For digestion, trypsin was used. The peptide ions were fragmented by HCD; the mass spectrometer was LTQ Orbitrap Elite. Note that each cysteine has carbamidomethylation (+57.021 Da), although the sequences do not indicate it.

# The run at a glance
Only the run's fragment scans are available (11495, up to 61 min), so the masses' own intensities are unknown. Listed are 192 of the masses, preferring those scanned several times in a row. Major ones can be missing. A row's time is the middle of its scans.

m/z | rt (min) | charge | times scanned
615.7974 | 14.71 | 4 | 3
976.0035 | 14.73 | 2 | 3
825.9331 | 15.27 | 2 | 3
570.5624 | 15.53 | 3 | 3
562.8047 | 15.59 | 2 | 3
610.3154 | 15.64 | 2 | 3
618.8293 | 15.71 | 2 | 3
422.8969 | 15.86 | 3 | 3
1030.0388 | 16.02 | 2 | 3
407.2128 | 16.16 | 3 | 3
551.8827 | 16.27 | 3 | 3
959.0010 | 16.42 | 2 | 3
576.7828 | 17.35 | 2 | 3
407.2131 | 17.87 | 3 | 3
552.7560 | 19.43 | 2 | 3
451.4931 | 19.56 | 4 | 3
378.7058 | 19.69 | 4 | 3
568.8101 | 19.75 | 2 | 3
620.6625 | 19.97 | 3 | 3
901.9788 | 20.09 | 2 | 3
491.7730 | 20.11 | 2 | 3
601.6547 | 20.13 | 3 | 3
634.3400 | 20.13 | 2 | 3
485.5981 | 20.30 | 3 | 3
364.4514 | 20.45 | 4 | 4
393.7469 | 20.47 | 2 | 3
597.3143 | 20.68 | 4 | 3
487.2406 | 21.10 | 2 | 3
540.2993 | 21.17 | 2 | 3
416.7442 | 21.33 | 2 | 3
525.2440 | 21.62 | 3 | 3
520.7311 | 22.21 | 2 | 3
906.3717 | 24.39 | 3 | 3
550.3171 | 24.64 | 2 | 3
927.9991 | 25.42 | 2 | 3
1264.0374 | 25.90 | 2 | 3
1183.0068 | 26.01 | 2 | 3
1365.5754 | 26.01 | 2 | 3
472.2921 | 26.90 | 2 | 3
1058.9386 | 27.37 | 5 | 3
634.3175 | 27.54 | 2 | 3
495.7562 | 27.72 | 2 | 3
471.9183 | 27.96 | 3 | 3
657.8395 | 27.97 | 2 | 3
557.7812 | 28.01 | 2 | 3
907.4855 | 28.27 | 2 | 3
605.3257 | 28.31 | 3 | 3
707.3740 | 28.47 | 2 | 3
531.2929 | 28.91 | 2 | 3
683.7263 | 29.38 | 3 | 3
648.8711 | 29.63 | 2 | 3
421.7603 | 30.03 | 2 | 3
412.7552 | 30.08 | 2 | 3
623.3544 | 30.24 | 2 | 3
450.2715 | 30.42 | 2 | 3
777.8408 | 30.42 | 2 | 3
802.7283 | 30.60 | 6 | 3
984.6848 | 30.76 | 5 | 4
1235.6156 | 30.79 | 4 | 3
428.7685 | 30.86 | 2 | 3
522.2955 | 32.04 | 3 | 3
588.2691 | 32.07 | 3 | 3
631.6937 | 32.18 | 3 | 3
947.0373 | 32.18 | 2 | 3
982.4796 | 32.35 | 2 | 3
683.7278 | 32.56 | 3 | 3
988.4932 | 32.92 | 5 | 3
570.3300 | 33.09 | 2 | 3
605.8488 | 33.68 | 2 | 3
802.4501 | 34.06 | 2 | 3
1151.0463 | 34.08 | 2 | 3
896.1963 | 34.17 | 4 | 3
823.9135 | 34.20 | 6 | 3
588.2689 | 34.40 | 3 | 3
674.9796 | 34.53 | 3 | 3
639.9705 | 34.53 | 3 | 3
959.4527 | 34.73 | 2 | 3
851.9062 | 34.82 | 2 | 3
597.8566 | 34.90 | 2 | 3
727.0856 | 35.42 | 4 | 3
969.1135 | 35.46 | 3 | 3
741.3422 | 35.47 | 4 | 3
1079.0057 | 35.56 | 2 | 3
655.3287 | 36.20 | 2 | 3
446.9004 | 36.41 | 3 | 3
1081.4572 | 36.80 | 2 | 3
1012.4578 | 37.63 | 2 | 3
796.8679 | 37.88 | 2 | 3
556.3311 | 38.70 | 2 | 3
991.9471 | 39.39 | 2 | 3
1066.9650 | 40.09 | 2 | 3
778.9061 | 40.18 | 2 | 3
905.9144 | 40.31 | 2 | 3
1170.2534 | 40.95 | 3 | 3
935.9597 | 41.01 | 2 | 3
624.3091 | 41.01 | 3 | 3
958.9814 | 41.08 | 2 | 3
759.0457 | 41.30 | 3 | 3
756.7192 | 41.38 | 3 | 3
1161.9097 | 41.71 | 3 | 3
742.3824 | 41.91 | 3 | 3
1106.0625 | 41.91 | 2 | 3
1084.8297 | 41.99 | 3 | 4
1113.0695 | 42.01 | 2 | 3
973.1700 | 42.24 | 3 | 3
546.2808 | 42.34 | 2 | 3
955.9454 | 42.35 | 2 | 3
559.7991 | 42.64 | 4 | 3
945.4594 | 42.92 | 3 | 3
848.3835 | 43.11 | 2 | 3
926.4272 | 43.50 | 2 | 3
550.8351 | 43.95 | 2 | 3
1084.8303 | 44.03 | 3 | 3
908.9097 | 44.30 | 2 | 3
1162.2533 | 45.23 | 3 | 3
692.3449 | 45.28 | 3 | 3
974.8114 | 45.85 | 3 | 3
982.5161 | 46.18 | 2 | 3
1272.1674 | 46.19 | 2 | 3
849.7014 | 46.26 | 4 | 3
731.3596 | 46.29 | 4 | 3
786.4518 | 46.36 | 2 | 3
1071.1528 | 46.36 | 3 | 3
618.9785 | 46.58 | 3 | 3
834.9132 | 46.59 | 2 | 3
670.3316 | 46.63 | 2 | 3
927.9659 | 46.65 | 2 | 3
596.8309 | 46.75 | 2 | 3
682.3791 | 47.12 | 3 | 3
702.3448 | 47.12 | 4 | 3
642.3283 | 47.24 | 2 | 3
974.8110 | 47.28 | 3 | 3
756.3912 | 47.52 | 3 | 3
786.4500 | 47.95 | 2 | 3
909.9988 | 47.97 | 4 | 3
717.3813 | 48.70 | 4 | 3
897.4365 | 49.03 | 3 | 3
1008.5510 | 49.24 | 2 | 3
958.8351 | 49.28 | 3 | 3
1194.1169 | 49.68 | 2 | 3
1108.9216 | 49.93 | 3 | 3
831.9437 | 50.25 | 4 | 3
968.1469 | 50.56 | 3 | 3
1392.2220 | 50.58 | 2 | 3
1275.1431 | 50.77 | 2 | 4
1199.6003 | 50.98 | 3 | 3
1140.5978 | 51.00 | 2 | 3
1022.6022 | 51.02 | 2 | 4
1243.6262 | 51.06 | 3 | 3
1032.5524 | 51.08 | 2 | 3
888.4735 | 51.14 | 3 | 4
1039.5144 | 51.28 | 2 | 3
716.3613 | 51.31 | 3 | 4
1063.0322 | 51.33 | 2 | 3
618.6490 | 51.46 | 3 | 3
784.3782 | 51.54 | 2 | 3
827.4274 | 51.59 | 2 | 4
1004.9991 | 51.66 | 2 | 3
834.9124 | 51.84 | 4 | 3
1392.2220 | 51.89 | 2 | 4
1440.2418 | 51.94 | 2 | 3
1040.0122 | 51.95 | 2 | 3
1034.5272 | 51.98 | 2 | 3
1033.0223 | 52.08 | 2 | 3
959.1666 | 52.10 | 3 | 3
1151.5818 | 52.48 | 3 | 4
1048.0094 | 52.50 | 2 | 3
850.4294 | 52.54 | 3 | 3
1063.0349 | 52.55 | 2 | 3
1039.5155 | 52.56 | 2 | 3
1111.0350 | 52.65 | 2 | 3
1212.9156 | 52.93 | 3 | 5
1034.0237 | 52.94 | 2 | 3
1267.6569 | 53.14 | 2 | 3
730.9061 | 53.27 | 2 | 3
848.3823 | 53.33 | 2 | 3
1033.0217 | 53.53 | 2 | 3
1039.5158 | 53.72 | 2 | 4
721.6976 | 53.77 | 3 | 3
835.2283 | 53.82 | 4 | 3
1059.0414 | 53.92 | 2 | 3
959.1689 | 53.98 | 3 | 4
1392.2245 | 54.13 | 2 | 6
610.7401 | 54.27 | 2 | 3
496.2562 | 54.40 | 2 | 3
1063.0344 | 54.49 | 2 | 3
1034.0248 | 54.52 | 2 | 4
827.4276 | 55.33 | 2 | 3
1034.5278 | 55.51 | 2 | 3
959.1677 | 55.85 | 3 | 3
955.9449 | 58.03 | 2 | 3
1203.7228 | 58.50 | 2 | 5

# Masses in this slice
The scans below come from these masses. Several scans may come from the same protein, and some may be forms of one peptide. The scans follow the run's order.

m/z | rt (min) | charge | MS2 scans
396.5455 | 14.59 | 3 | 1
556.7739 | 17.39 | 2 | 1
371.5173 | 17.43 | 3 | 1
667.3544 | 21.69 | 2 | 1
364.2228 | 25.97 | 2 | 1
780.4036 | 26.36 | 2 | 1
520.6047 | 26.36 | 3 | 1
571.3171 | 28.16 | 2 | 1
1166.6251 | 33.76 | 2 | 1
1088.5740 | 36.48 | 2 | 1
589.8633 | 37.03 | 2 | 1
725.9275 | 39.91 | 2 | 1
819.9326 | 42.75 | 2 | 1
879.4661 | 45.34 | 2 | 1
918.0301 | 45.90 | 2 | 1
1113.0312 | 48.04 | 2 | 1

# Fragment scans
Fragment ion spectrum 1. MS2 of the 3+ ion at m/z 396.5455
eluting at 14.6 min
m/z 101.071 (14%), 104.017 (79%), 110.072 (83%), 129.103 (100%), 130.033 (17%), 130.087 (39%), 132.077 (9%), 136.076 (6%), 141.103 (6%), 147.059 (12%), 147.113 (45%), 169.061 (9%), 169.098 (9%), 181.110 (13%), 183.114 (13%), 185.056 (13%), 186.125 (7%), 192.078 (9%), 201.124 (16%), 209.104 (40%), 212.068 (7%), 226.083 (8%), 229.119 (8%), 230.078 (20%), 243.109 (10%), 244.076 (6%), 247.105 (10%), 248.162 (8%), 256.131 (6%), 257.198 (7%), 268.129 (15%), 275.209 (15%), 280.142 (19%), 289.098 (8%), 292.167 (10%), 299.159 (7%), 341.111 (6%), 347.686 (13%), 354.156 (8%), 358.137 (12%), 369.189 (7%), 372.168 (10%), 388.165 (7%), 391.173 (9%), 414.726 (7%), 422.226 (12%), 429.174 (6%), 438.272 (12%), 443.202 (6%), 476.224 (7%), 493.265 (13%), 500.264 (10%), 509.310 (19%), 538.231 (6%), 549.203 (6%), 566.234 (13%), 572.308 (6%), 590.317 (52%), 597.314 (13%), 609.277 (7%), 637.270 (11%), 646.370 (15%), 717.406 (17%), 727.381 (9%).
Top hit: LDNQAHAYKK
Confidence in the match: very strong, 99%
Peak identities:
m/z 101.071 (14%) <Q immonium>, 104.017 (79%) <?>, 110.072 (83%) <H immonium>, 129.103 (100%) <y1-H2O+>, 130.033 (17%) <?>, 130.087 (39%) <y1-NH3+>, 132.077 (9%) <?>, 136.076 (6%) <Y immonium>, 141.103 (6%) <?>, 147.059 (12%) <?>, 147.113 (45%) <y1+>, 169.061 (9%) <?>, 169.098 (9%) <?>, 181.110 (13%) <?>, 183.114 (13%) <?>, 185.056 (13%) <?>, 186.125 (7%) <?>, 192.078 (9%) <?>, 201.124 (16%) <a2+>, 209.104 (40%) <?>, 212.068 (7%) <?>, 226.083 (8%) <?>, 229.119 (8%) <b2+>, 230.078 (20%) <?>, 243.109 (10%) <?>, 244.076 (6%) <?>, 247.105 (10%) <?>, 248.162 (8%) <?>, 256.131 (6%) <?>, 257.198 (7%) <y2-H2O+>, 268.129 (15%) <?>, 275.209 (15%) <y2+>, 280.142 (19%) <internal AHA>, 289.098 (8%) <?>, 292.167 (10%) <?>, 299.159 (7%) <?>, 341.111 (6%) <?>, 347.686 (13%) <?>, 354.156 (8%) <?>, 358.137 (12%) <internal DNQ>, 369.189 (7%) <?>, 372.168 (10%) <internal HAY>, 388.165 (7%) <?>, 391.173 (9%) <?>, 414.726 (7%) <y7-NH3++>, 422.226 (12%) <?>, 429.174 (6%) <internal DNQA>, 438.272 (12%) <y3+>, 443.202 (6%) <internal AHAY>, 476.224 (7%) <?>, 493.265 (13%) <?>, 500.264 (10%) <internal HAYK>, 509.310 (19%) <y4+>, 538.231 (6%) <?>, 549.203 (6%) <?>, 566.234 (13%) <?>, 572.308 (6%) <?>, 590.317 (52%) <?>, 597.314 (13%) <?>, 609.277 (7%) <?>, 637.270 (11%) <?>, 646.370 (15%) <y5+>, 717.406 (17%) <y6+>, 727.381 (9%) <?>.

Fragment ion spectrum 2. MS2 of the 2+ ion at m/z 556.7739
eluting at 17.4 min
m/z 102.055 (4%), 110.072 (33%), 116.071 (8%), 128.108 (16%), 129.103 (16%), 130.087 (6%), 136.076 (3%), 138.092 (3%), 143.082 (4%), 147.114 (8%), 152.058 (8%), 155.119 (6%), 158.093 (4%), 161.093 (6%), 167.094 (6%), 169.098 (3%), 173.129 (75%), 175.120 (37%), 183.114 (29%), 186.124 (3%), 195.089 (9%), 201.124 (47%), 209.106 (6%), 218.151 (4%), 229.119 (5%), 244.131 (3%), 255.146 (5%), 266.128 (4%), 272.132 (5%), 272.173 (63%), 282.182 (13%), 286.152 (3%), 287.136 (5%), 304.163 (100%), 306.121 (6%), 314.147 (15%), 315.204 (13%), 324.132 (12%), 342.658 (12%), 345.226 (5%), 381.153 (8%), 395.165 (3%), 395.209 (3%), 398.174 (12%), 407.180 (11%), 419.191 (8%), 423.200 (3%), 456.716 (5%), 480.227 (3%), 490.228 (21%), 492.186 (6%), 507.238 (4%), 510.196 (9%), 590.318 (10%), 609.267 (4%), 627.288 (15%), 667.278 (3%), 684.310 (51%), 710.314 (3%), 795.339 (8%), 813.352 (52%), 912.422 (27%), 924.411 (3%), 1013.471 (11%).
Top hit: VTVEGHADER
Confidence in the match: very strong, 99%
Peak identities:
m/z 102.055 (4%) <E immonium>, 110.072 (33%) <H immonium>, 116.071 (8%) <?>, 128.108 (16%) <?>, 129.103 (16%) <?>, 130.087 (6%) <?>, 136.076 (3%) <?>, 138.092 (3%) <?>, 143.082 (4%) <?>, 147.114 (8%) <?>, 152.058 (8%) <?>, 155.119 (6%) <?>, 158.093 (4%) <y1-NH3+>, 161.093 (6%) <?>, 167.094 (6%) <internal GH-CO>, 169.098 (3%) <?>, 173.129 (75%) <a2+>, 175.120 (37%) <y1+>, 183.114 (29%) <b2-H2O+>, 186.124 (3%) <?>, 195.089 (9%) <internal GH>, 201.124 (47%) <b2+>, 209.106 (6%) <internal HA>, 218.151 (4%) <?>, 229.119 (5%) <internal VE>, 244.131 (3%) <?>, 255.146 (5%) <?>, 266.128 (4%) <internal GHA>, 272.132 (5%) <?>, 272.173 (63%) <?>, 282.182 (13%) <b3-H2O+>, 286.152 (3%) <y2-H2O+>, 287.136 (5%) <y2-NH3+>, 304.163 (100%) <y2+>, 306.121 (6%) <internal EGH-H2O>, 314.147 (15%) <y5++>, 315.204 (13%) <?>, 324.132 (12%) <internal EGH>, 342.658 (12%) <y6++>, 345.226 (5%) <?>, 381.153 (8%) <internal GHAD>, 395.165 (3%) <?>, 395.209 (3%) <?>, 398.174 (12%) <y7-H2O++>, 407.180 (11%) <y7++>, 419.191 (8%) <y3+>, 423.200 (3%) <internal VEGH>, 456.716 (5%) <y8++>, 480.227 (3%) <?>, 490.228 (21%) <y4+>, 492.186 (6%) <?>, 507.238 (4%) <y9++>, 510.196 (9%) <?>, 590.318 (10%) <?>, 609.267 (4%) <?>, 627.288 (15%) <y5+>, 667.278 (3%) <y6-NH3+>, 684.310 (51%) <y6+>, 710.314 (3%) <?>, 795.339 (8%) <y7-H2O+>, 813.352 (52%) <y7+>, 912.422 (27%) <y8+>, 924.411 (3%) <?>, 1013.471 (11%) <y9+>.

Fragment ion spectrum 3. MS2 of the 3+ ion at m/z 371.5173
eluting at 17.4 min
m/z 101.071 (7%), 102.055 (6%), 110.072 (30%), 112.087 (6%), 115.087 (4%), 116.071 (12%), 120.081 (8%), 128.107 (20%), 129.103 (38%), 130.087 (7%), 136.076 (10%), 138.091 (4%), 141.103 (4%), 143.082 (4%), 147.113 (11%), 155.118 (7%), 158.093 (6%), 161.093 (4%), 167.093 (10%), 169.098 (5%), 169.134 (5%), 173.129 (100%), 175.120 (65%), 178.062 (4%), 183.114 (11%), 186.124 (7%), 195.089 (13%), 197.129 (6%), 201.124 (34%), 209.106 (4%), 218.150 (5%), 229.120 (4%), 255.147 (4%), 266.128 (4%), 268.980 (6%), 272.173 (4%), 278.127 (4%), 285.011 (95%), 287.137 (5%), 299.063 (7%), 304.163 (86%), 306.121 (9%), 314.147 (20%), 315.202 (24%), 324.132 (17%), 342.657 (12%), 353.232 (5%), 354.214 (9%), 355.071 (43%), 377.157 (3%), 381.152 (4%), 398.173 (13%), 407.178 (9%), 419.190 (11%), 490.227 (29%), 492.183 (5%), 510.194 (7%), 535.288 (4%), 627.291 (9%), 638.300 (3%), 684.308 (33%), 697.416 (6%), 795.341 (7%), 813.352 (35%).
The same neutral mass as scan 2, at another charge and at about the same time. Recurring here: scan 2's y3+, y4+, y5+, y5++, y6+, y6++, y7+ and y7++.
Top hit: VTVEGHADER
Confidence in the match: very strong, 99%
Peak identities:
m/z 101.071 (7%) <?>, 102.055 (6%) <E immonium>, 110.072 (30%) <H immonium>, 112.087 (6%) <R-NH3 immonium>, 115.087 (4%) <?>, 116.071 (12%) <?>, 120.081 (8%) <?>, 128.107 (20%) <?>, 129.103 (38%) <?>, 130.087 (7%) <?>, 136.076 (10%) <?>, 138.091 (4%) <?>, 141.103 (4%) <?>, 143.082 (4%) <?>, 147.113 (11%) <?>, 155.118 (7%) <?>, 158.093 (6%) <y1-NH3+>, 161.093 (4%) <?>, 167.093 (10%) <internal GH-CO>, 169.098 (5%) <?>, 169.134 (5%) <?>, 173.129 (100%) <a2+>, 175.120 (65%) <y1+>, 178.062 (4%) <?>, 183.114 (11%) <b2-H2O+>, 186.124 (7%) <?>, 195.089 (13%) <internal GH>, 197.129 (6%) <?>, 201.124 (34%) <b2+>, 209.106 (4%) <internal HA>, 218.150 (5%) <?>, 229.120 (4%) <internal VE>, 255.147 (4%) <?>, 266.128 (4%) <internal GHA>, 268.980 (6%) <?>, 272.173 (4%) <?>, 278.127 (4%) <?>, 285.011 (95%) <?>, 287.137 (5%) <y2-NH3+>, 299.063 (7%) <?>, 304.163 (86%) <y2+>, 306.121 (9%) <internal EGH-H2O>, 314.147 (20%) <y5++>, 315.202 (24%) <?>, 324.132 (17%) <internal EGH>, 342.657 (12%) <y6++>, 353.232 (5%) <?>, 354.214 (9%) <?>, 355.071 (43%) <?>, 377.157 (3%) <?>, 381.152 (4%) <internal GHAD>, 398.173 (13%) <y7-H2O++>, 407.178 (9%) <y7++>, 419.190 (11%) <y3+>, 490.227 (29%) <y4+>, 492.183 (5%) <?>, 510.194 (7%) <?>, 535.288 (4%) <?>, 627.291 (9%) <y5+>, 638.300 (3%) <?>, 684.308 (33%) <y6+>, 697.416 (6%) <?>, 795.341 (7%) <y7-H2O+>, 813.352 (35%) <y7+>.

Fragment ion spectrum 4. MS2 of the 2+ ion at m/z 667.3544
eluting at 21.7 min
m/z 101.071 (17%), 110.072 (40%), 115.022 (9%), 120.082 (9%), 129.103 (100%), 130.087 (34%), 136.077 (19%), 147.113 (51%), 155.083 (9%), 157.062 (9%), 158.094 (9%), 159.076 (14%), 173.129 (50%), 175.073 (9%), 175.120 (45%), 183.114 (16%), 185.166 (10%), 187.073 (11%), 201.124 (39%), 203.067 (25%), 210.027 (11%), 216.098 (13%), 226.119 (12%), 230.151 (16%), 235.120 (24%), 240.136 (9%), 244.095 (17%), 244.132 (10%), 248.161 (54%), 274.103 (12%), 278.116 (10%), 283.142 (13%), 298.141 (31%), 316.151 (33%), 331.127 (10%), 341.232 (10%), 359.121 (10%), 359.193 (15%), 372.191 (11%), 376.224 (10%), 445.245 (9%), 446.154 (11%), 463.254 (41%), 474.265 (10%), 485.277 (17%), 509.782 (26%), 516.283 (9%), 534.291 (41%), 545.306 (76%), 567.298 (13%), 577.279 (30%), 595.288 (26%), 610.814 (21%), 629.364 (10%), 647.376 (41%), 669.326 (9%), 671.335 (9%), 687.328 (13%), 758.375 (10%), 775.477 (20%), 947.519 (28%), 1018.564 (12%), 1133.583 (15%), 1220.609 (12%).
Top hit: LSDAGDKIASQTK
Confidence in the match: very strong, 99%
Peak identities:
m/z 101.071 (17%) <Q immonium>, 110.072 (40%) <?>, 115.022 (9%) <?>, 120.082 (9%) <?>, 129.103 (100%) <y1-H2O+>, 130.087 (34%) <y1-NH3+>, 136.077 (19%) <?>, 147.113 (51%) <y1+>, 155.083 (9%) <?>, 157.062 (9%) <?>, 158.094 (9%) <?>, 159.076 (14%) <internal AS>, 173.129 (50%) <a2+>, 175.073 (9%) <internal SD-CO>, 175.120 (45%) <?>, 183.114 (16%) <b2-H2O+>, 185.166 (10%) <?>, 187.073 (11%) <internal DA>, 201.124 (39%) <b2+>, 203.067 (25%) <internal SD>, 210.027 (11%) <?>, 216.098 (13%) <internal SQ>, 226.119 (12%) <?>, 230.151 (16%) <y2-H2O+>, 235.120 (24%) <?>, 240.136 (9%) <?>, 244.095 (17%) <internal DAG>, 244.132 (10%) <internal DK>, 248.161 (54%) <y2+>, 274.103 (12%) <internal SDA>, 278.116 (10%) <?>, 283.142 (13%) <?>, 298.141 (31%) <b3-H2O+>, 316.151 (33%) <b3+>, 331.127 (10%) <internal SDAG>, 341.232 (10%) <?>, 359.121 (10%) <internal DAGD>, 359.193 (15%) <y3-NH3+>, 372.191 (11%) <internal AGDK>, 376.224 (10%) <y3+>, 445.245 (9%) <y4-H2O+>, 446.154 (11%) <?>, 463.254 (41%) <y4+>, 474.265 (10%) <y9++>, 485.277 (17%) <?>, 509.782 (26%) <y10++>, 516.283 (9%) <y5-H2O+>, 534.291 (41%) <y5+>, 545.306 (76%) <?>, 567.298 (13%) <y11++>, 577.279 (30%) <?>, 595.288 (26%) <?>, 610.814 (21%) <y12++>, 629.364 (10%) <y6-H2O+>, 647.376 (41%) <y6+>, 669.326 (9%) <b7-H2O+>, 671.335 (9%) <?>, 687.328 (13%) <b7+>, 758.375 (10%) <?>, 775.477 (20%) <y7+>, 947.519 (28%) <y9+>, 1018.564 (12%) <y10+>, 1133.583 (15%) <y11+>, 1220.609 (12%) <y12+>.

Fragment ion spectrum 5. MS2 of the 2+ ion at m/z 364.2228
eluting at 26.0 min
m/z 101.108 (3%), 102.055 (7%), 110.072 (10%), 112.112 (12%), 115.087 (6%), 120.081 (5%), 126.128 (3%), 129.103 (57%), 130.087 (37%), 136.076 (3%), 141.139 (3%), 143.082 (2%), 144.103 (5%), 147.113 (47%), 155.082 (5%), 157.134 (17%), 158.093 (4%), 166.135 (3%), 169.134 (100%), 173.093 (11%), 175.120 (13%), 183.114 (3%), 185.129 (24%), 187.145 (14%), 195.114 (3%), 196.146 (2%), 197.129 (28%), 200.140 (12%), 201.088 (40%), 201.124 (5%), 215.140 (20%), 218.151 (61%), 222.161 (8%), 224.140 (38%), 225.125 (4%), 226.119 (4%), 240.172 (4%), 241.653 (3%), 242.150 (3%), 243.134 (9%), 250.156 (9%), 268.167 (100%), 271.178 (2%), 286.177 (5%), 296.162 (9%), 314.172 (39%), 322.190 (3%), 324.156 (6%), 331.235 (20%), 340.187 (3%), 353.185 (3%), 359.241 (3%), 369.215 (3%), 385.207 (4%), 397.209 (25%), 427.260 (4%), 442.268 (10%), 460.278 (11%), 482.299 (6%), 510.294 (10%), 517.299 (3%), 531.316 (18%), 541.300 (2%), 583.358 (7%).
Top hit: LPADLAK
Confidence in the match: strong, 85%
Peak identities:
m/z 101.108 (3%) <K immonium>, 102.055 (7%) <?>, 110.072 (10%) <?>, 112.112 (12%) <?>, 115.087 (6%) <?>, 120.081 (5%) <?>, 126.128 (3%) <?>, 129.103 (57%) <y1-H2O+>, 130.087 (37%) <y1-NH3+>, 136.076 (3%) <?>, 141.139 (3%) <?>, 143.082 (2%) <?>, 144.103 (5%) <?>, 147.113 (47%) <y1+>, 155.082 (5%) <?>, 157.134 (17%) <?>, 158.093 (4%) <?>, 166.135 (3%) <?>, 169.134 (100%) <?>, 173.093 (11%) <?>, 175.120 (13%) <?>, 183.114 (3%) <?>, 185.129 (24%) <?>, 187.145 (14%) <?>, 195.114 (3%) <?>, 196.146 (2%) <?>, 197.129 (28%) <?>, 200.140 (12%) <y2-H2O+>, 201.088 (40%) <?>, 201.124 (5%) <y2-NH3+>, 215.140 (20%) <?>, 218.151 (61%) <y2+>, 222.161 (8%) <?>, 224.140 (38%) <?>, 225.125 (4%) <?>, 226.119 (4%) <?>, 240.172 (4%) <?>, 241.653 (3%) <?>, 242.150 (3%) <?>, 243.134 (9%) <?>, 250.156 (9%) <?>, 268.167 (100%) <?>, 271.178 (2%) <?>, 286.177 (5%) <?>, 296.162 (9%) <?>, 314.172 (39%) <?>, 322.190 (3%) <?>, 324.156 (6%) <?>, 331.235 (20%) <y3+>, 340.187 (3%) <?>, 353.185 (3%) <?>, 359.241 (3%) <?>, 369.215 (3%) <a4+>, 385.207 (4%) <?>, 397.209 (25%) <b4+>, 427.260 (4%) <?>, 442.268 (10%) <?>, 460.278 (11%) <?>, 482.299 (6%) <a5+>, 510.294 (10%) <b5+>, 517.299 (3%) <y5+>, 531.316 (18%) <?>, 541.300 (2%) <?>, 583.358 (7%) <?>.

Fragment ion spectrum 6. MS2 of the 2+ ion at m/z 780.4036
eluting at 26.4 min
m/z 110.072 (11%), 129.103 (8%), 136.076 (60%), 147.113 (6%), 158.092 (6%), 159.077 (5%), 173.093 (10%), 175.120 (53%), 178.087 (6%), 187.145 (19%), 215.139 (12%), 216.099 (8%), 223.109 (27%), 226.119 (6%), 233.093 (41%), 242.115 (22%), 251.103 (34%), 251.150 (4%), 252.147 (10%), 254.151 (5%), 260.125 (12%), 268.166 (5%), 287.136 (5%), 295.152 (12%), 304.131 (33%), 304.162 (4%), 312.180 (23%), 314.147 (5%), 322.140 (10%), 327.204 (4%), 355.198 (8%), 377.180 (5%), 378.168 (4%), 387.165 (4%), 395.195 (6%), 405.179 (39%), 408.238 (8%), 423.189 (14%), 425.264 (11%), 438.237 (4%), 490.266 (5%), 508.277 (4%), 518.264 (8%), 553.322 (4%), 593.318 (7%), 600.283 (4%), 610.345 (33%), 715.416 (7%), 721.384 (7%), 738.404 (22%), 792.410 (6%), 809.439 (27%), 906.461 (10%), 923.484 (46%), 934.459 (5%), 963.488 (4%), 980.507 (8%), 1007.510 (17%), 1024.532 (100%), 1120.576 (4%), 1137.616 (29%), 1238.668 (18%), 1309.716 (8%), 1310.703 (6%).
Top hit: no peptide assigned

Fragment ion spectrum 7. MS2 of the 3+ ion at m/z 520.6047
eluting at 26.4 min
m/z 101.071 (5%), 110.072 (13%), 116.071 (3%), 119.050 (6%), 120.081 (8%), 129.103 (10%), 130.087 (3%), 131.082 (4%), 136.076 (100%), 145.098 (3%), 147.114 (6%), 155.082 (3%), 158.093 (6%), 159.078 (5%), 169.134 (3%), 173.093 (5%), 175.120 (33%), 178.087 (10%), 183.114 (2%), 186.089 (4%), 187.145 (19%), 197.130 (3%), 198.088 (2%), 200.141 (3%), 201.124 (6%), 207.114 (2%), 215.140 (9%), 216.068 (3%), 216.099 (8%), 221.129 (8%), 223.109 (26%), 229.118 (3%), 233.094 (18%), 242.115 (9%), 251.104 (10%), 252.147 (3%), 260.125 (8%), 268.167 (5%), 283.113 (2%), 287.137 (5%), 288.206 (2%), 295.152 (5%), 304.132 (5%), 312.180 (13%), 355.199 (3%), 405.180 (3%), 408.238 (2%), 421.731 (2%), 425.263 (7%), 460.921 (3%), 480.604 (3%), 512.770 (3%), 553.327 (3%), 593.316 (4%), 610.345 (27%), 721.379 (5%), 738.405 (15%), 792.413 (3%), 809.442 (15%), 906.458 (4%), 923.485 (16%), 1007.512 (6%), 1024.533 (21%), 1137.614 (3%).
Top hit: unidentified

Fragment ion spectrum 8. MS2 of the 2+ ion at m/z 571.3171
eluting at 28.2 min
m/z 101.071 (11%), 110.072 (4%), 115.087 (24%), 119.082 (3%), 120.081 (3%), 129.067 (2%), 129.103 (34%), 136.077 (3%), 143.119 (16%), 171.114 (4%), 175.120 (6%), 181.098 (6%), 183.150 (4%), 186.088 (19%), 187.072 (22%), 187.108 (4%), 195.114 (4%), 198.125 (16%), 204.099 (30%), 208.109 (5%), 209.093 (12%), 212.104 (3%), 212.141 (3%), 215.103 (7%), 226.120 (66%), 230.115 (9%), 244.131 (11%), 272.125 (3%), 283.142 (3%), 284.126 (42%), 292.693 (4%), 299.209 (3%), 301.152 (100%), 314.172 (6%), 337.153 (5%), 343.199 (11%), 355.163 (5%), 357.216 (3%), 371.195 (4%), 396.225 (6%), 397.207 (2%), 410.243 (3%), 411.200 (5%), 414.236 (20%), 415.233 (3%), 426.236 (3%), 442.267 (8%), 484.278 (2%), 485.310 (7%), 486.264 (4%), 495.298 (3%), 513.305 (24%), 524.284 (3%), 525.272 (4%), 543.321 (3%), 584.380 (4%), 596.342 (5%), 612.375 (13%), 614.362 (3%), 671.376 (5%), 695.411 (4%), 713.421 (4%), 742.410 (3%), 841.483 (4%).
Top hit: GIKDVVTQPQG
Confidence in the match: very strong, 99%
Peak identities:
m/z 101.071 (11%) <Q immonium>, 110.072 (4%) <?>, 115.087 (24%) <?>, 119.082 (3%) <?>, 120.081 (3%) <?>, 129.067 (2%) <?>, 129.103 (34%) <?>, 136.077 (3%) <?>, 143.119 (16%) <a2+>, 171.114 (4%) <b2+>, 175.120 (6%) <?>, 181.098 (6%) <?>, 183.150 (4%) <?>, 186.088 (19%) <y2-H2O+>, 187.072 (22%) <y2-NH3+>, 187.108 (4%) <internal DV-CO>, 195.114 (4%) <?>, 198.125 (16%) <internal QP-CO>, 204.099 (30%) <y2+>, 208.109 (5%) <?>, 209.093 (12%) <?>, 212.104 (3%) <internal TQ-H2O>, 212.141 (3%) <?>, 215.103 (7%) <internal DV>, 226.120 (66%) <internal QP>, 230.115 (9%) <internal TQ>, 244.131 (11%) <internal KD>, 272.125 (3%) <?>, 283.142 (3%) <y3-H2O+>, 284.126 (42%) <y3-NH3+>, 292.693 (4%) <?>, 299.209 (3%) <b3+>, 301.152 (100%) <y3+>, 314.172 (6%) <internal DVV>, 337.153 (5%) <?>, 343.199 (11%) <internal KDV>, 355.163 (5%) <?>, 357.216 (3%) <b7++>, 371.195 (4%) <?>, 396.225 (6%) <b4-H2O+>, 397.207 (2%) <b4-NH3+>, 410.243 (3%) <?>, 411.200 (5%) <y4-H2O+>, 414.236 (20%) <b4+>, 415.233 (3%) <?>, 426.236 (3%) <internal VTQP>, 442.267 (8%) <internal KDVV>, 484.278 (2%) <?>, 485.310 (7%) <a5+>, 486.264 (4%) <y9++>, 495.298 (3%) <b5-H2O+>, 513.305 (24%) <b5+>, 524.284 (3%) <?>, 525.272 (4%) <?>, 543.321 (3%) <?>, 584.380 (4%) <a6+>, 596.342 (5%) <?>, 612.375 (13%) <b6+>, 614.362 (3%) <?>, 671.376 (5%) <?>, 695.411 (4%) <b7-H2O+>, 713.421 (4%) <b7+>, 742.410 (3%) <?>, 841.483 (4%) <b8+>.

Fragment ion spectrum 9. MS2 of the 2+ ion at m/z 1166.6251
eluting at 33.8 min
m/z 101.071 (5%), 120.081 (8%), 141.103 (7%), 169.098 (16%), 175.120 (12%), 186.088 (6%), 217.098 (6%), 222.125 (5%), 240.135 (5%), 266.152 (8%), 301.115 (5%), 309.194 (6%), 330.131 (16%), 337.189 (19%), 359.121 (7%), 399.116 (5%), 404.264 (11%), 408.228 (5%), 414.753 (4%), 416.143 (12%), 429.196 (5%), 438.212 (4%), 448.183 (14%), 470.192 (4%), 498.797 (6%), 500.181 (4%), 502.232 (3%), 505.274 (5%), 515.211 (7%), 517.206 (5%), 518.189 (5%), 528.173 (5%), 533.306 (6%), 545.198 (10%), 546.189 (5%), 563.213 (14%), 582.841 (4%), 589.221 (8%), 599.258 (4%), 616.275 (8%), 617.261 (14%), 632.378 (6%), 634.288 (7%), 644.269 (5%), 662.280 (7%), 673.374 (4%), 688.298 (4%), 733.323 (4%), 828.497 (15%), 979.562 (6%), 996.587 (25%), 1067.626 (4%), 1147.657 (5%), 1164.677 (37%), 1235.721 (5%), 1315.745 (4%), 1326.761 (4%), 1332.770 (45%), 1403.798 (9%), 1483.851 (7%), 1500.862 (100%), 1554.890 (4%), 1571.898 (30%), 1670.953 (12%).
Top hit: FGQDDVVAPAPAPAPAPVVETKR
Confidence in the match: very strong, 99%
Peak identities:
m/z 101.071 (5%) <Q immonium>, 120.081 (8%) <F immonium>, 141.103 (7%) <internal AP-CO>, 169.098 (16%) <internal AP>, 175.120 (12%) <y1+>, 186.088 (6%) <internal GQ>, 217.098 (6%) <?>, 222.125 (5%) <?>, 240.135 (5%) <internal APA>, 266.152 (8%) <internal PAP>, 301.115 (5%) <internal GQD>, 309.194 (6%) <?>, 330.131 (16%) <internal DDV>, 337.189 (19%) <internal APAP>, 359.121 (7%) <internal QDD>, 399.116 (5%) <?>, 404.264 (11%) <y3+>, 408.228 (5%) <?>, 414.753 (4%) <?>, 416.143 (12%) <internal GQDD>, 429.196 (5%) <?>, 438.212 (4%) <?>, 448.183 (14%) <b4+>, 470.192 (4%) <?>, 498.797 (6%) <?>, 500.181 (4%) <?>, 502.232 (3%) <?>, 505.274 (5%) <?>, 515.211 (7%) <?>, 517.206 (5%) <?>, 518.189 (5%) <?>, 528.173 (5%) <?>, 533.306 (6%) <y4+>, 545.198 (10%) <b5-H2O+>, 546.189 (5%) <b5-NH3+>, 563.213 (14%) <b5+>, 582.841 (4%) <y11++>, 589.221 (8%) <?>, 599.258 (4%) <?>, 616.275 (8%) <?>, 617.261 (14%) <?>, 632.378 (6%) <y5+>, 634.288 (7%) <a6+>, 644.269 (5%) <b6-H2O+>, 662.280 (7%) <b6+>, 673.374 (4%) <?>, 688.298 (4%) <?>, 733.323 (4%) <?>, 828.497 (15%) <y7+>, 979.562 (6%) <y9-NH3+>, 996.587 (25%) <y9+>, 1067.626 (4%) <y10+>, 1147.657 (5%) <y11-NH3+>, 1164.677 (37%) <y11+>, 1235.721 (5%) <y12+>, 1315.745 (4%) <y13-NH3+>, 1326.761 (4%) <?>, 1332.770 (45%) <y13+>, 1403.798 (9%) <y14+>, 1483.851 (7%) <?>, 1500.862 (100%) <y15+>, 1554.890 (4%) <?>, 1571.898 (30%) <y16+>, 1670.953 (12%) <y17+>.

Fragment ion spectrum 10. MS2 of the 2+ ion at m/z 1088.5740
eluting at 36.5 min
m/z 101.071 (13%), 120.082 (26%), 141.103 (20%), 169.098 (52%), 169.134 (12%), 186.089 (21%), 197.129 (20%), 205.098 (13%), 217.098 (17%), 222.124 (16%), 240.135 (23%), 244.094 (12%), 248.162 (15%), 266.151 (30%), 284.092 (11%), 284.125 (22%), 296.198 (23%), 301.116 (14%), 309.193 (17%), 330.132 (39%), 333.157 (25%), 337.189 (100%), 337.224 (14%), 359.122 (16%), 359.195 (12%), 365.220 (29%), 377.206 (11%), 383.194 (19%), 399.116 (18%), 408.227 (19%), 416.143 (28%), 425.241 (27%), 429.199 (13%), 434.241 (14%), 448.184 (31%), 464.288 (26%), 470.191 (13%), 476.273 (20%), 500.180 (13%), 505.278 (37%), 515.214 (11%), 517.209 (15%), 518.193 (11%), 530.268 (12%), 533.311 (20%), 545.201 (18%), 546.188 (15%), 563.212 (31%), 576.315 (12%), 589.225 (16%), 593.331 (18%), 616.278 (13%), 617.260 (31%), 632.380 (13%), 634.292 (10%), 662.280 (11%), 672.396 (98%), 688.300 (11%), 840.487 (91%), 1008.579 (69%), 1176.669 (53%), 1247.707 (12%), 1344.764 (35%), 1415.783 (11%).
Relative to scan 9, the neutral mass is about 156.10 Da lighter. Recurring here: scan 9's b4+, b5+ and b6+. Moved by the same mass: scan 9's y3+ to 248.162 (y2+ here), y4+ to 377.206 (y3+ here), y5+ to 476.273 (y4+ here), y7+ to 672.396 (y6+ here), y9+ to 840.487 (y8+ here).
Top hit: FGQDDVVAPAPAPAPAPVVETK
Confidence in the match: very strong, 99%
Peak identities:
m/z 101.071 (13%) <Q immonium>, 120.082 (26%) <F immonium>, 141.103 (20%) <?>, 169.098 (52%) <?>, 169.134 (12%) <?>, 186.089 (21%) <?>, 197.129 (20%) <?>, 205.098 (13%) <b2+>, 217.098 (17%) <?>, 222.124 (16%) <?>, 240.135 (23%) <internal APA>, 244.094 (12%) <?>, 248.162 (15%) <y2+>, 266.151 (30%) <internal PAP>, 284.092 (11%) <?>, 284.125 (22%) <?>, 296.198 (23%) <internal PVV>, 301.116 (14%) <internal GQD>, 309.193 (17%) <?>, 330.132 (39%) <internal DDV>, 333.157 (25%) <b3+>, 337.189 (100%) <internal APAP>, 337.224 (14%) <?>, 359.122 (16%) <internal QDD>, 359.195 (12%) <y3-H2O+>, 365.220 (29%) <internal PAPV>, 377.206 (11%) <y3+>, 383.194 (19%) <?>, 399.116 (18%) <?>, 408.227 (19%) <?>, 416.143 (28%) <internal GQDD>, 425.241 (27%) <internal PVVE>, 429.199 (13%) <internal DDVV>, 434.241 (14%) <internal PAPAP>, 448.184 (31%) <b4+>, 464.288 (26%) <internal PAPVV>, 470.191 (13%) <?>, 476.273 (20%) <y4+>, 500.180 (13%) <?>, 505.278 (37%) <internal PAPAPA>, 515.214 (11%) <?>, 517.209 (15%) <?>, 518.193 (11%) <?>, 530.268 (12%) <?>, 533.311 (20%) <internal PAPAPV>, 545.201 (18%) <b5-H2O+>, 546.188 (15%) <b5-NH3+>, 563.212 (31%) <b5+>, 576.315 (12%) <?>, 589.225 (16%) <?>, 593.331 (18%) <internal PAPVVE>, 616.278 (13%) <?>, 617.260 (31%) <?>, 632.380 (13%) <?>, 634.292 (10%) <?>, 662.280 (11%) <b6+>, 672.396 (98%) <y6+>, 688.300 (11%) <?>, 840.487 (91%) <y8+>, 1008.579 (69%) <y10+>, 1176.669 (53%) <y12+>, 1247.707 (12%) <y13+>, 1344.764 (35%) <y14+>, 1415.783 (11%) <y15+>.

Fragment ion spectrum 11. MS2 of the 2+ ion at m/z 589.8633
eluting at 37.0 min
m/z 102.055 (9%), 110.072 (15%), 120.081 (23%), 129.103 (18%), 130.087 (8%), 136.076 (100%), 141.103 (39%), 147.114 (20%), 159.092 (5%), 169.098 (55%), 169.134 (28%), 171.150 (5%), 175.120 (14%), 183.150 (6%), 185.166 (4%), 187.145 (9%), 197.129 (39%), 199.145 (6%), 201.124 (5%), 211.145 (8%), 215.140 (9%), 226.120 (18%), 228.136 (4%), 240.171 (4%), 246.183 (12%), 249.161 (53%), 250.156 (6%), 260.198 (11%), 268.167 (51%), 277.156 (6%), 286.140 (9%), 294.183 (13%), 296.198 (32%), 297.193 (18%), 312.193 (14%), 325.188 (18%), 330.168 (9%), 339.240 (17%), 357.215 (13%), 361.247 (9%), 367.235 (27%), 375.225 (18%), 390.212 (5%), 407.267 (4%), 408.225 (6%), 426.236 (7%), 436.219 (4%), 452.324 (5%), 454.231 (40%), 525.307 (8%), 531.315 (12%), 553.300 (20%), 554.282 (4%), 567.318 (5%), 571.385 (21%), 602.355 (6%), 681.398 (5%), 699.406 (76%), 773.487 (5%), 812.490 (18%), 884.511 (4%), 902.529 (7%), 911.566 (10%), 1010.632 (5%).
Top hit: APVVIPAGVEVK
Confidence in the match: very strong, 99%
Peak identities:
m/z 102.055 (9%) <E immonium>, 110.072 (15%) <?>, 120.081 (23%) <?>, 129.103 (18%) <y1-H2O+>, 130.087 (8%) <y1-NH3+>, 136.076 (100%) <?>, 141.103 (39%) <a2+>, 147.114 (20%) <y1+>, 159.092 (5%) <?>, 169.098 (55%) <b2+>, 169.134 (28%) <?>, 171.150 (5%) <?>, 175.120 (14%) <?>, 183.150 (6%) <?>, 185.166 (4%) <?>, 187.145 (9%) <?>, 197.129 (39%) <?>, 199.145 (6%) <?>, 201.124 (5%) <?>, 211.145 (8%) <?>, 215.140 (9%) <?>, 226.120 (18%) <internal PAG>, 228.136 (4%) <internal AGV>, 240.171 (4%) <a3+>, 246.183 (12%) <y2+>, 249.161 (53%) <?>, 250.156 (6%) <b3-H2O+>, 260.198 (11%) <?>, 268.167 (51%) <b3+>, 277.156 (6%) <?>, 286.140 (9%) <internal GVE>, 294.183 (13%) <?>, 296.198 (32%) <internal PVV>, 297.193 (18%) <?>, 312.193 (14%) <?>, 325.188 (18%) <internal PAGV>, 330.168 (9%) <?>, 339.240 (17%) <a4+>, 357.215 (13%) <y3-H2O+>, 361.247 (9%) <?>, 367.235 (27%) <b4+>, 375.225 (18%) <y3+>, 390.212 (5%) <?>, 407.267 (4%) <?>, 408.225 (6%) <?>, 426.236 (7%) <?>, 436.219 (4%) <?>, 452.324 (5%) <?>, 454.231 (40%) <internal PAGVE>, 525.307 (8%) <?>, 531.315 (12%) <y5+>, 553.300 (20%) <internal PAGVEV>, 554.282 (4%) <?>, 567.318 (5%) <?>, 571.385 (21%) <?>, 602.355 (6%) <y6+>, 681.398 (5%) <y7-H2O+>, 699.406 (76%) <y7+>, 773.487 (5%) <?>, 812.490 (18%) <y8+>, 884.511 (4%) <?>, 902.529 (7%) <?>, 911.566 (10%) <y9+>, 1010.632 (5%) <y10+>.

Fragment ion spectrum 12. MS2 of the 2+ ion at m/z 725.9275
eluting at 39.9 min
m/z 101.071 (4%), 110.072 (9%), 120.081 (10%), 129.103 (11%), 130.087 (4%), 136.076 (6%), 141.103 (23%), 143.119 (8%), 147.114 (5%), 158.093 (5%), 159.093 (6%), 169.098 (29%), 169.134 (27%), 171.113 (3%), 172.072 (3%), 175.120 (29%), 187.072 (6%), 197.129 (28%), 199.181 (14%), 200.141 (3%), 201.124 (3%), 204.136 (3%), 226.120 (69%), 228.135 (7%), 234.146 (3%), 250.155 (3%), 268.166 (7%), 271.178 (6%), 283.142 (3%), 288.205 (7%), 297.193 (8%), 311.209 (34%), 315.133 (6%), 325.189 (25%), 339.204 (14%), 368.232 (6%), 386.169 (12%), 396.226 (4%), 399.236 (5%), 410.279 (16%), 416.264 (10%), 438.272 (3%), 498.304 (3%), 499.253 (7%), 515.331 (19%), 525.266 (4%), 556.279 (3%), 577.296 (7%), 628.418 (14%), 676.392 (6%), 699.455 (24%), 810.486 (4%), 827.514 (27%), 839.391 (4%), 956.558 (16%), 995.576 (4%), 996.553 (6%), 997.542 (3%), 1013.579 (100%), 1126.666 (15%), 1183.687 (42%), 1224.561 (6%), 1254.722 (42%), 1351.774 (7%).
Top hit: VPAGIGEQAIVQIR
Confidence in the match: very strong, 99%
Peak identities:
m/z 101.071 (4%) <Q immonium>, 110.072 (9%) <?>, 120.081 (10%) <?>, 129.103 (11%) <?>, 130.087 (4%) <?>, 136.076 (6%) <?>, 141.103 (23%) <internal PA-CO>, 143.119 (8%) <internal GI-CO>, 147.114 (5%) <?>, 158.093 (5%) <y1-NH3+>, 159.093 (6%) <?>, 169.098 (29%) <internal PA>, 169.134 (27%) <a2+>, 171.113 (3%) <internal GI>, 172.072 (3%) <?>, 175.120 (29%) <y1+>, 187.072 (6%) <internal GE>, 197.129 (28%) <b2+>, 199.181 (14%) <?>, 200.141 (3%) <internal VQ-CO>, 201.124 (3%) <?>, 204.136 (3%) <?>, 226.120 (69%) <internal PAG>, 228.135 (7%) <internal VQ>, 234.146 (3%) <?>, 250.155 (3%) <b3-H2O+>, 268.166 (7%) <b3+>, 271.178 (6%) <y2-NH3+>, 283.142 (3%) <?>, 288.205 (7%) <y2+>, 297.193 (8%) <a4+>, 311.209 (34%) <?>, 315.133 (6%) <internal GEQ>, 325.189 (25%) <b4+>, 339.204 (14%) <internal PAGI>, 368.232 (6%) <?>, 386.169 (12%) <internal GEQA>, 396.226 (4%) <internal PAGIG>, 399.236 (5%) <y3-NH3+>, 410.279 (16%) <a5+>, 416.264 (10%) <y3+>, 438.272 (3%) <b5+>, 498.304 (3%) <y4-NH3+>, 499.253 (7%) <?>, 515.331 (19%) <y4+>, 525.266 (4%) <internal PAGIGE>, 556.279 (3%) <?>, 577.296 (7%) <?>, 628.418 (14%) <y5+>, 676.392 (6%) <y13++>, 699.455 (24%) <y6+>, 810.486 (4%) <y7-NH3+>, 827.514 (27%) <y7+>, 839.391 (4%) <?>, 956.558 (16%) <y8+>, 995.576 (4%) <y9-H2O+>, 996.553 (6%) <y9-NH3+>, 997.542 (3%) <?>, 1013.579 (100%) <y9+>, 1126.666 (15%) <y10+>, 1183.687 (42%) <y11+>, 1224.561 (6%) <?>, 1254.722 (42%) <y12+>, 1351.774 (7%) <y13+>.

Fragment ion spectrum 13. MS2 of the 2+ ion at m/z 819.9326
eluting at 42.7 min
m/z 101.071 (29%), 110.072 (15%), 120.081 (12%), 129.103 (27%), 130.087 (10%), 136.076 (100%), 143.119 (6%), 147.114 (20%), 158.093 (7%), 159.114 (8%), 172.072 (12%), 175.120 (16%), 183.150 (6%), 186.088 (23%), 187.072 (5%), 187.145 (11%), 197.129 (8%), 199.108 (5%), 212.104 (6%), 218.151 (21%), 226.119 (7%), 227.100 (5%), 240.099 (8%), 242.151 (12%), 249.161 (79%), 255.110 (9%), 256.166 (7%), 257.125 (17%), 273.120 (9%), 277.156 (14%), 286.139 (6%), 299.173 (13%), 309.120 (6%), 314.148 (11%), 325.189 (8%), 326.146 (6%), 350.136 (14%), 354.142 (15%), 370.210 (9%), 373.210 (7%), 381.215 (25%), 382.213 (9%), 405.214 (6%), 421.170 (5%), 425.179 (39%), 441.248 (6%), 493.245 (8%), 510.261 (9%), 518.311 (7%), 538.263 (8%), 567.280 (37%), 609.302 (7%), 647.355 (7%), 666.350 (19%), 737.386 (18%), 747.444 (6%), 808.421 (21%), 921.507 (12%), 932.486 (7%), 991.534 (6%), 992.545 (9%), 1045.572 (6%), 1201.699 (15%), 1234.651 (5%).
Top hit: YIQGANALAAVGEYAK
Confidence in the match: very strong, 99%
Peak identities:
m/z 101.071 (29%) <Q immonium>, 110.072 (15%) <?>, 120.081 (12%) <?>, 129.103 (27%) <y1-H2O+>, 130.087 (10%) <y1-NH3+>, 136.076 (100%) <Y immonium>, 143.119 (6%) <?>, 147.114 (20%) <y1+>, 158.093 (7%) <internal QG-CO>, 159.114 (8%) <?>, 172.072 (12%) <?>, 175.120 (16%) <?>, 183.150 (6%) <?>, 186.088 (23%) <internal QG>, 187.072 (5%) <internal GE>, 187.145 (11%) <?>, 197.129 (8%) <?>, 199.108 (5%) <?>, 212.104 (6%) <?>, 218.151 (21%) <y2+>, 226.119 (7%) <?>, 227.100 (5%) <?>, 240.099 (8%) <?>, 242.151 (12%) <internal IQ>, 249.161 (79%) <a2+>, 255.110 (9%) <?>, 256.166 (7%) <internal ALA>, 257.125 (17%) <internal QGA>, 273.120 (9%) <?>, 277.156 (14%) <b2+>, 286.139 (6%) <internal VGE>, 299.173 (13%) <internal IQG>, 309.120 (6%) <?>, 314.148 (11%) <internal GANA>, 325.189 (8%) <?>, 326.146 (6%) <?>, 350.136 (14%) <internal GEY>, 354.142 (15%) <?>, 370.210 (9%) <internal IQGA>, 373.210 (7%) <?>, 381.215 (25%) <y3+>, 382.213 (9%) <?>, 405.214 (6%) <b3+>, 421.170 (5%) <internal GEYA>, 425.179 (39%) <?>, 441.248 (6%) <?>, 493.245 (8%) <?>, 510.261 (9%) <y4+>, 518.311 (7%) <?>, 538.263 (8%) <?>, 567.280 (37%) <y5+>, 609.302 (7%) <?>, 647.355 (7%) <?>, 666.350 (19%) <y6+>, 737.386 (18%) <y7+>, 747.444 (6%) <?>, 808.421 (21%) <y8+>, 921.507 (12%) <y9+>, 932.486 (7%) <?>, 991.534 (6%) <?>, 992.545 (9%) <y10+>, 1045.572 (6%) <?>, 1201.699 (15%) <?>, 1234.651 (5%) <y13+>.

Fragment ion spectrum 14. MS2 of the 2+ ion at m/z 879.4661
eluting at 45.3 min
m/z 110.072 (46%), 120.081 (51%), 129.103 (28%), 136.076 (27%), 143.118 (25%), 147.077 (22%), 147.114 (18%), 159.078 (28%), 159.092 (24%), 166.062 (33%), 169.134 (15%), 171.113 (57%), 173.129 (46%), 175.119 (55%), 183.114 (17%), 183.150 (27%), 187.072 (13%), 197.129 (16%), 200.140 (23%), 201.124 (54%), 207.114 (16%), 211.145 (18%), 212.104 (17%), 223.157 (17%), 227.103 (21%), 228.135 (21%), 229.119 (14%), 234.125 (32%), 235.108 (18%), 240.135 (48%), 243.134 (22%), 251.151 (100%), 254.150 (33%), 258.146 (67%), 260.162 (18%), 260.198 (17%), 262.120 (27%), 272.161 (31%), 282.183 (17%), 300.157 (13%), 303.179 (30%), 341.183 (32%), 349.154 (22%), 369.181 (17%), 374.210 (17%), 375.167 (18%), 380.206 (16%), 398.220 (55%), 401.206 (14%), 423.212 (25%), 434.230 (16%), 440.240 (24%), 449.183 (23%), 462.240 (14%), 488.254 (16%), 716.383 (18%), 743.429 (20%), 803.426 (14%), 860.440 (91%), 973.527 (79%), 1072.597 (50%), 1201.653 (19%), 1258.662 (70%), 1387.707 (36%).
Top hit: VASLEGEVLGSYLHGAR
Confidence in the match: very strong, 99%
Peak identities:
m/z 110.072 (46%) <H immonium>, 120.081 (51%) <?>, 129.103 (28%) <?>, 136.076 (27%) <Y immonium>, 143.118 (25%) <a2+>, 147.077 (22%) <?>, 147.114 (18%) <?>, 159.078 (28%) <internal AS>, 159.092 (24%) <?>, 166.062 (33%) <?>, 169.134 (15%) <?>, 171.113 (57%) <b2+>, 173.129 (46%) <internal SL-CO>, 175.119 (55%) <y1+>, 183.114 (17%) <internal SL-H2O>, 183.150 (27%) <?>, 187.072 (13%) <internal EG>, 197.129 (16%) <?>, 200.140 (23%) <?>, 201.124 (54%) <internal SL>, 207.114 (16%) <?>, 211.145 (18%) <?>, 212.104 (17%) <?>, 223.157 (17%) <internal LH-CO>, 227.103 (21%) <?>, 228.135 (21%) <?>, 229.119 (14%) <internal EV>, 234.125 (32%) <?>, 235.108 (18%) <?>, 240.135 (48%) <b3-H2O+>, 243.134 (22%) <internal LE>, 251.151 (100%) <internal LH>, 254.150 (33%) <internal ASL-H2O>, 258.146 (67%) <b3+>, 260.162 (18%) <?>, 260.198 (17%) <?>, 262.120 (27%) <?>, 272.161 (31%) <internal ASL>, 282.183 (17%) <?>, 300.157 (13%) <internal LEG>, 303.179 (30%) <y3+>, 341.183 (32%) <?>, 349.154 (22%) <?>, 369.181 (17%) <?>, 374.210 (17%) <?>, 375.167 (18%) <?>, 380.206 (16%) <?>, 398.220 (55%) <?>, 401.206 (14%) <internal ASLE>, 423.212 (25%) <y4-NH3+>, 434.230 (16%) <?>, 440.240 (24%) <y4+>, 449.183 (23%) <?>, 462.240 (14%) <?>, 488.254 (16%) <?>, 716.383 (18%) <y6+>, 743.429 (20%) <?>, 803.426 (14%) <y7+>, 860.440 (91%) <y8+>, 973.527 (79%) <y9+>, 1072.597 (50%) <y10+>, 1201.653 (19%) <y11+>, 1258.662 (70%) <y12+>, 1387.707 (36%) <y13+>.

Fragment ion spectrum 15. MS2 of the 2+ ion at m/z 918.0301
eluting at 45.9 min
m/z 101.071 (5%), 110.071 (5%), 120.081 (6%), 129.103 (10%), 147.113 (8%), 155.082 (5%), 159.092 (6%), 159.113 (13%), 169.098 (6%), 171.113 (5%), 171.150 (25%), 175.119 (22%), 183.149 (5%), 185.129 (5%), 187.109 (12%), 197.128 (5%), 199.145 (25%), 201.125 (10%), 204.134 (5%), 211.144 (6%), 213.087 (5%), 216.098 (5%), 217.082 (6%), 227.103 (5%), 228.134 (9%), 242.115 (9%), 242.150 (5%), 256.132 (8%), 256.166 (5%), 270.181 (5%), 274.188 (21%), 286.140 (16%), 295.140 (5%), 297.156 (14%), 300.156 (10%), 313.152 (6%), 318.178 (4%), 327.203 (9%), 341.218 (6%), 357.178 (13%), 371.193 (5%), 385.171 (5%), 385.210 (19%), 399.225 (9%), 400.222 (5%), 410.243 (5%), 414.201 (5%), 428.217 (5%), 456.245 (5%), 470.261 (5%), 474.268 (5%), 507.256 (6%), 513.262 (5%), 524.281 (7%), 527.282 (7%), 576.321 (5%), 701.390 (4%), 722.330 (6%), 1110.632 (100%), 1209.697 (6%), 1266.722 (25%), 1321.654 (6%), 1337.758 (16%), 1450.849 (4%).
Top hit: VVAN[Deamidated]IAGVPAQINIAEVR
Confidence in the match: strong, 90%
Peak identities:
m/z 101.071 (5%) <Q immonium>, 110.071 (5%) <?>, 120.081 (6%) <?>, 129.103 (10%) <?>, 147.113 (8%) <?>, 155.082 (5%) <?>, 159.092 (6%) <?>, 159.113 (13%) <?>, 169.098 (6%) <internal PA>, 171.113 (5%) <internal VA>, 171.150 (25%) <a2+>, 175.119 (22%) <y1+>, 183.149 (5%) <?>, 185.129 (5%) <internal IA>, 187.109 (12%) <?>, 197.128 (5%) <internal VP>, 199.145 (25%) <b2+>, 201.125 (10%) <?>, 204.134 (5%) <?>, 211.144 (6%) <?>, 213.087 (5%) <?>, 216.098 (5%) <?>, 217.082 (6%) <?>, 227.103 (5%) <?>, 228.134 (9%) <internal IN>, 242.115 (9%) <?>, 242.150 (5%) <internal QI>, 256.132 (8%) <?>, 256.166 (5%) <?>, 270.181 (5%) <b3+>, 274.188 (21%) <y2+>, 286.140 (16%) <internal VAN[Deamidated]>, 295.140 (5%) <?>, 297.156 (14%) <internal PAQ>, 300.156 (10%) <internal AN[Deamidated]I>, 313.152 (6%) <?>, 318.178 (4%) <?>, 327.203 (9%) <?>, 341.218 (6%) <internal INI>, 357.178 (13%) <internal N[Deamidated]IAG>, 371.193 (5%) <internal AN[Deamidated]IA>, 385.171 (5%) <?>, 385.210 (19%) <b4+>, 399.225 (9%) <internal VAN[Deamidated]I>, 400.222 (5%) <?>, 410.243 (5%) <internal PAQI>, 414.201 (5%) <?>, 428.217 (5%) <internal NIAE>, 456.245 (5%) <?>, 470.261 (5%) <?>, 474.268 (5%) <y4+>, 507.256 (6%) <?>, 513.262 (5%) <?>, 524.281 (7%) <internal PAQIN>, 527.282 (7%) <?>, 576.321 (5%) <?>, 701.390 (4%) <y6+>, 722.330 (6%) <?>, 1110.632 (100%) <y10+>, 1209.697 (6%) <y11+>, 1266.722 (25%) <y12+>, 1321.654 (6%) <?>, 1337.758 (16%) <y13+>, 1450.849 (4%) <y14+>.

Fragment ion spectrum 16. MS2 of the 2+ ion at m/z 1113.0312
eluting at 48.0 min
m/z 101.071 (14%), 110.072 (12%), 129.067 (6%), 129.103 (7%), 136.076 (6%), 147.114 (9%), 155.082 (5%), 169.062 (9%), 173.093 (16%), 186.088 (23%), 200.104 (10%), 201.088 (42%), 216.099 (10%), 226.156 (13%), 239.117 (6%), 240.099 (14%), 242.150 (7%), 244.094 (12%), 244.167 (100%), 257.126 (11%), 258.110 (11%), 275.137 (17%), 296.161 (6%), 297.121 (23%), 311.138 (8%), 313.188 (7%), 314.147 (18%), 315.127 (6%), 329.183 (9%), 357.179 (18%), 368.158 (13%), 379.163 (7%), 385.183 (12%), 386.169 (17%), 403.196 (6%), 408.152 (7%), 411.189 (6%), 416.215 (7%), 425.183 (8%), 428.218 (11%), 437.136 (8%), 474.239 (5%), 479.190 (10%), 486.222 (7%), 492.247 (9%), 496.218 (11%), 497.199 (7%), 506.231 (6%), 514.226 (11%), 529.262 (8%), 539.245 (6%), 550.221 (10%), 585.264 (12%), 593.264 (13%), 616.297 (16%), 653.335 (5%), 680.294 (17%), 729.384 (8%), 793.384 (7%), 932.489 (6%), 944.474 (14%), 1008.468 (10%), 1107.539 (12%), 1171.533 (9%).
Top hit: AEGQQALDQ[Deamidated]LYTQLSAM[Oxidation]DPK via the M+1 peak
Confidence in the match: weak, 45%
Also possible: AEGQQALDQLYTQ[Deamidated]LSAM[Oxidation]DPK via the M+1 peak - very weak, 35%
Peak identities (best match):
m/z 101.071 (14%) <Q immonium>, 110.072 (12%) <?>, 129.067 (6%) <?>, 129.103 (7%) <y1-H2O+>, 136.076 (6%) <Y immonium>, 147.114 (9%) <y1+>, 155.082 (5%) <?>, 169.062 (9%) <?>, 173.093 (16%) <a2+>, 186.088 (23%) <?>, 200.104 (10%) <?>, 201.088 (42%) <b2+>, 216.099 (10%) <?>, 226.156 (13%) <y2-H2O+>, 239.117 (6%) <?>, 240.099 (14%) <b3-H2O+>, 242.150 (7%) <?>, 244.094 (12%) <?>, 244.167 (100%) <y2+>, 257.126 (11%) <?>, 258.110 (11%) <b3+>, 275.137 (17%) <?>, 296.161 (6%) <?>, 297.121 (23%) <?>, 311.138 (8%) <?>, 313.188 (7%) <internal QAL>, 314.147 (18%) <internal GQQ>, 315.127 (6%) <?>, 329.183 (9%) <internal QLS>, 357.179 (18%) <?>, 368.158 (13%) <b4-H2O+>, 379.163 (7%) <?>, 385.183 (12%) <internal GQQA>, 386.169 (17%) <b4+>, 403.196 (6%) <?>, 408.152 (7%) <?>, 411.189 (6%) <?>, 416.215 (7%) <?>, 425.183 (8%) <?>, 428.218 (11%) <internal QALD>, 437.136 (8%) <?>, 474.239 (5%) <?>, 479.190 (10%) <?>, 486.222 (7%) <?>, 492.247 (9%) <?>, 496.218 (11%) <b5-H2O+>, 497.199 (7%) <b5-NH3+>, 506.231 (6%) <y4+>, 514.226 (11%) <b5+>, 529.262 (8%) <?>, 539.245 (6%) <?>, 550.221 (10%) <?>, 585.264 (12%) <b6+>, 593.264 (13%) <?>, 616.297 (16%) <?>, 653.335 (5%) <?>, 680.294 (17%) <?>, 729.384 (8%) <?>, 793.384 (7%) <?>, 932.489 (6%) <?>, 944.474 (14%) <?>, 1008.468 (10%) <?>, 1107.539 (12%) <?>, 1171.533 (9%) <?>.

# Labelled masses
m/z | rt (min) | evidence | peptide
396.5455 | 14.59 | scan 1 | LDNQAHAYKK
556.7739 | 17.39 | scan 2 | VTVEGHADER
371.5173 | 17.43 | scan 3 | VTVEGHADER
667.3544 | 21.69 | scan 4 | LSDAGDKIASQTK
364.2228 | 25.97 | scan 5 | LPADLAK
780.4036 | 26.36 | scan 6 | unknown
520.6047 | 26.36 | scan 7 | unknown
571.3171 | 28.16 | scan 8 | GIKDVVTQPQG
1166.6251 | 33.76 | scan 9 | FGQDDVVAPAPAPAPAPVVETKR
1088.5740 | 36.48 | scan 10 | FGQDDVVAPAPAPAPAPVVETK
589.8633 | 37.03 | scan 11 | APVVIPAGVEVK
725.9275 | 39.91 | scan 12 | VPAGIGEQAIVQIR
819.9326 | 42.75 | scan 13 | YIQGANALAAVGEYAK
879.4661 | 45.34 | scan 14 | VASLEGEVLGSYLHGAR
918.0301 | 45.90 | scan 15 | VVAN[Deamidated]IAGVPAQINIAEVR
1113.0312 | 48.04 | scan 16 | AEGQQALDQ[Deamidated]LYTQLSAM[Oxidation]DPK via the M+1 peak (only a guess)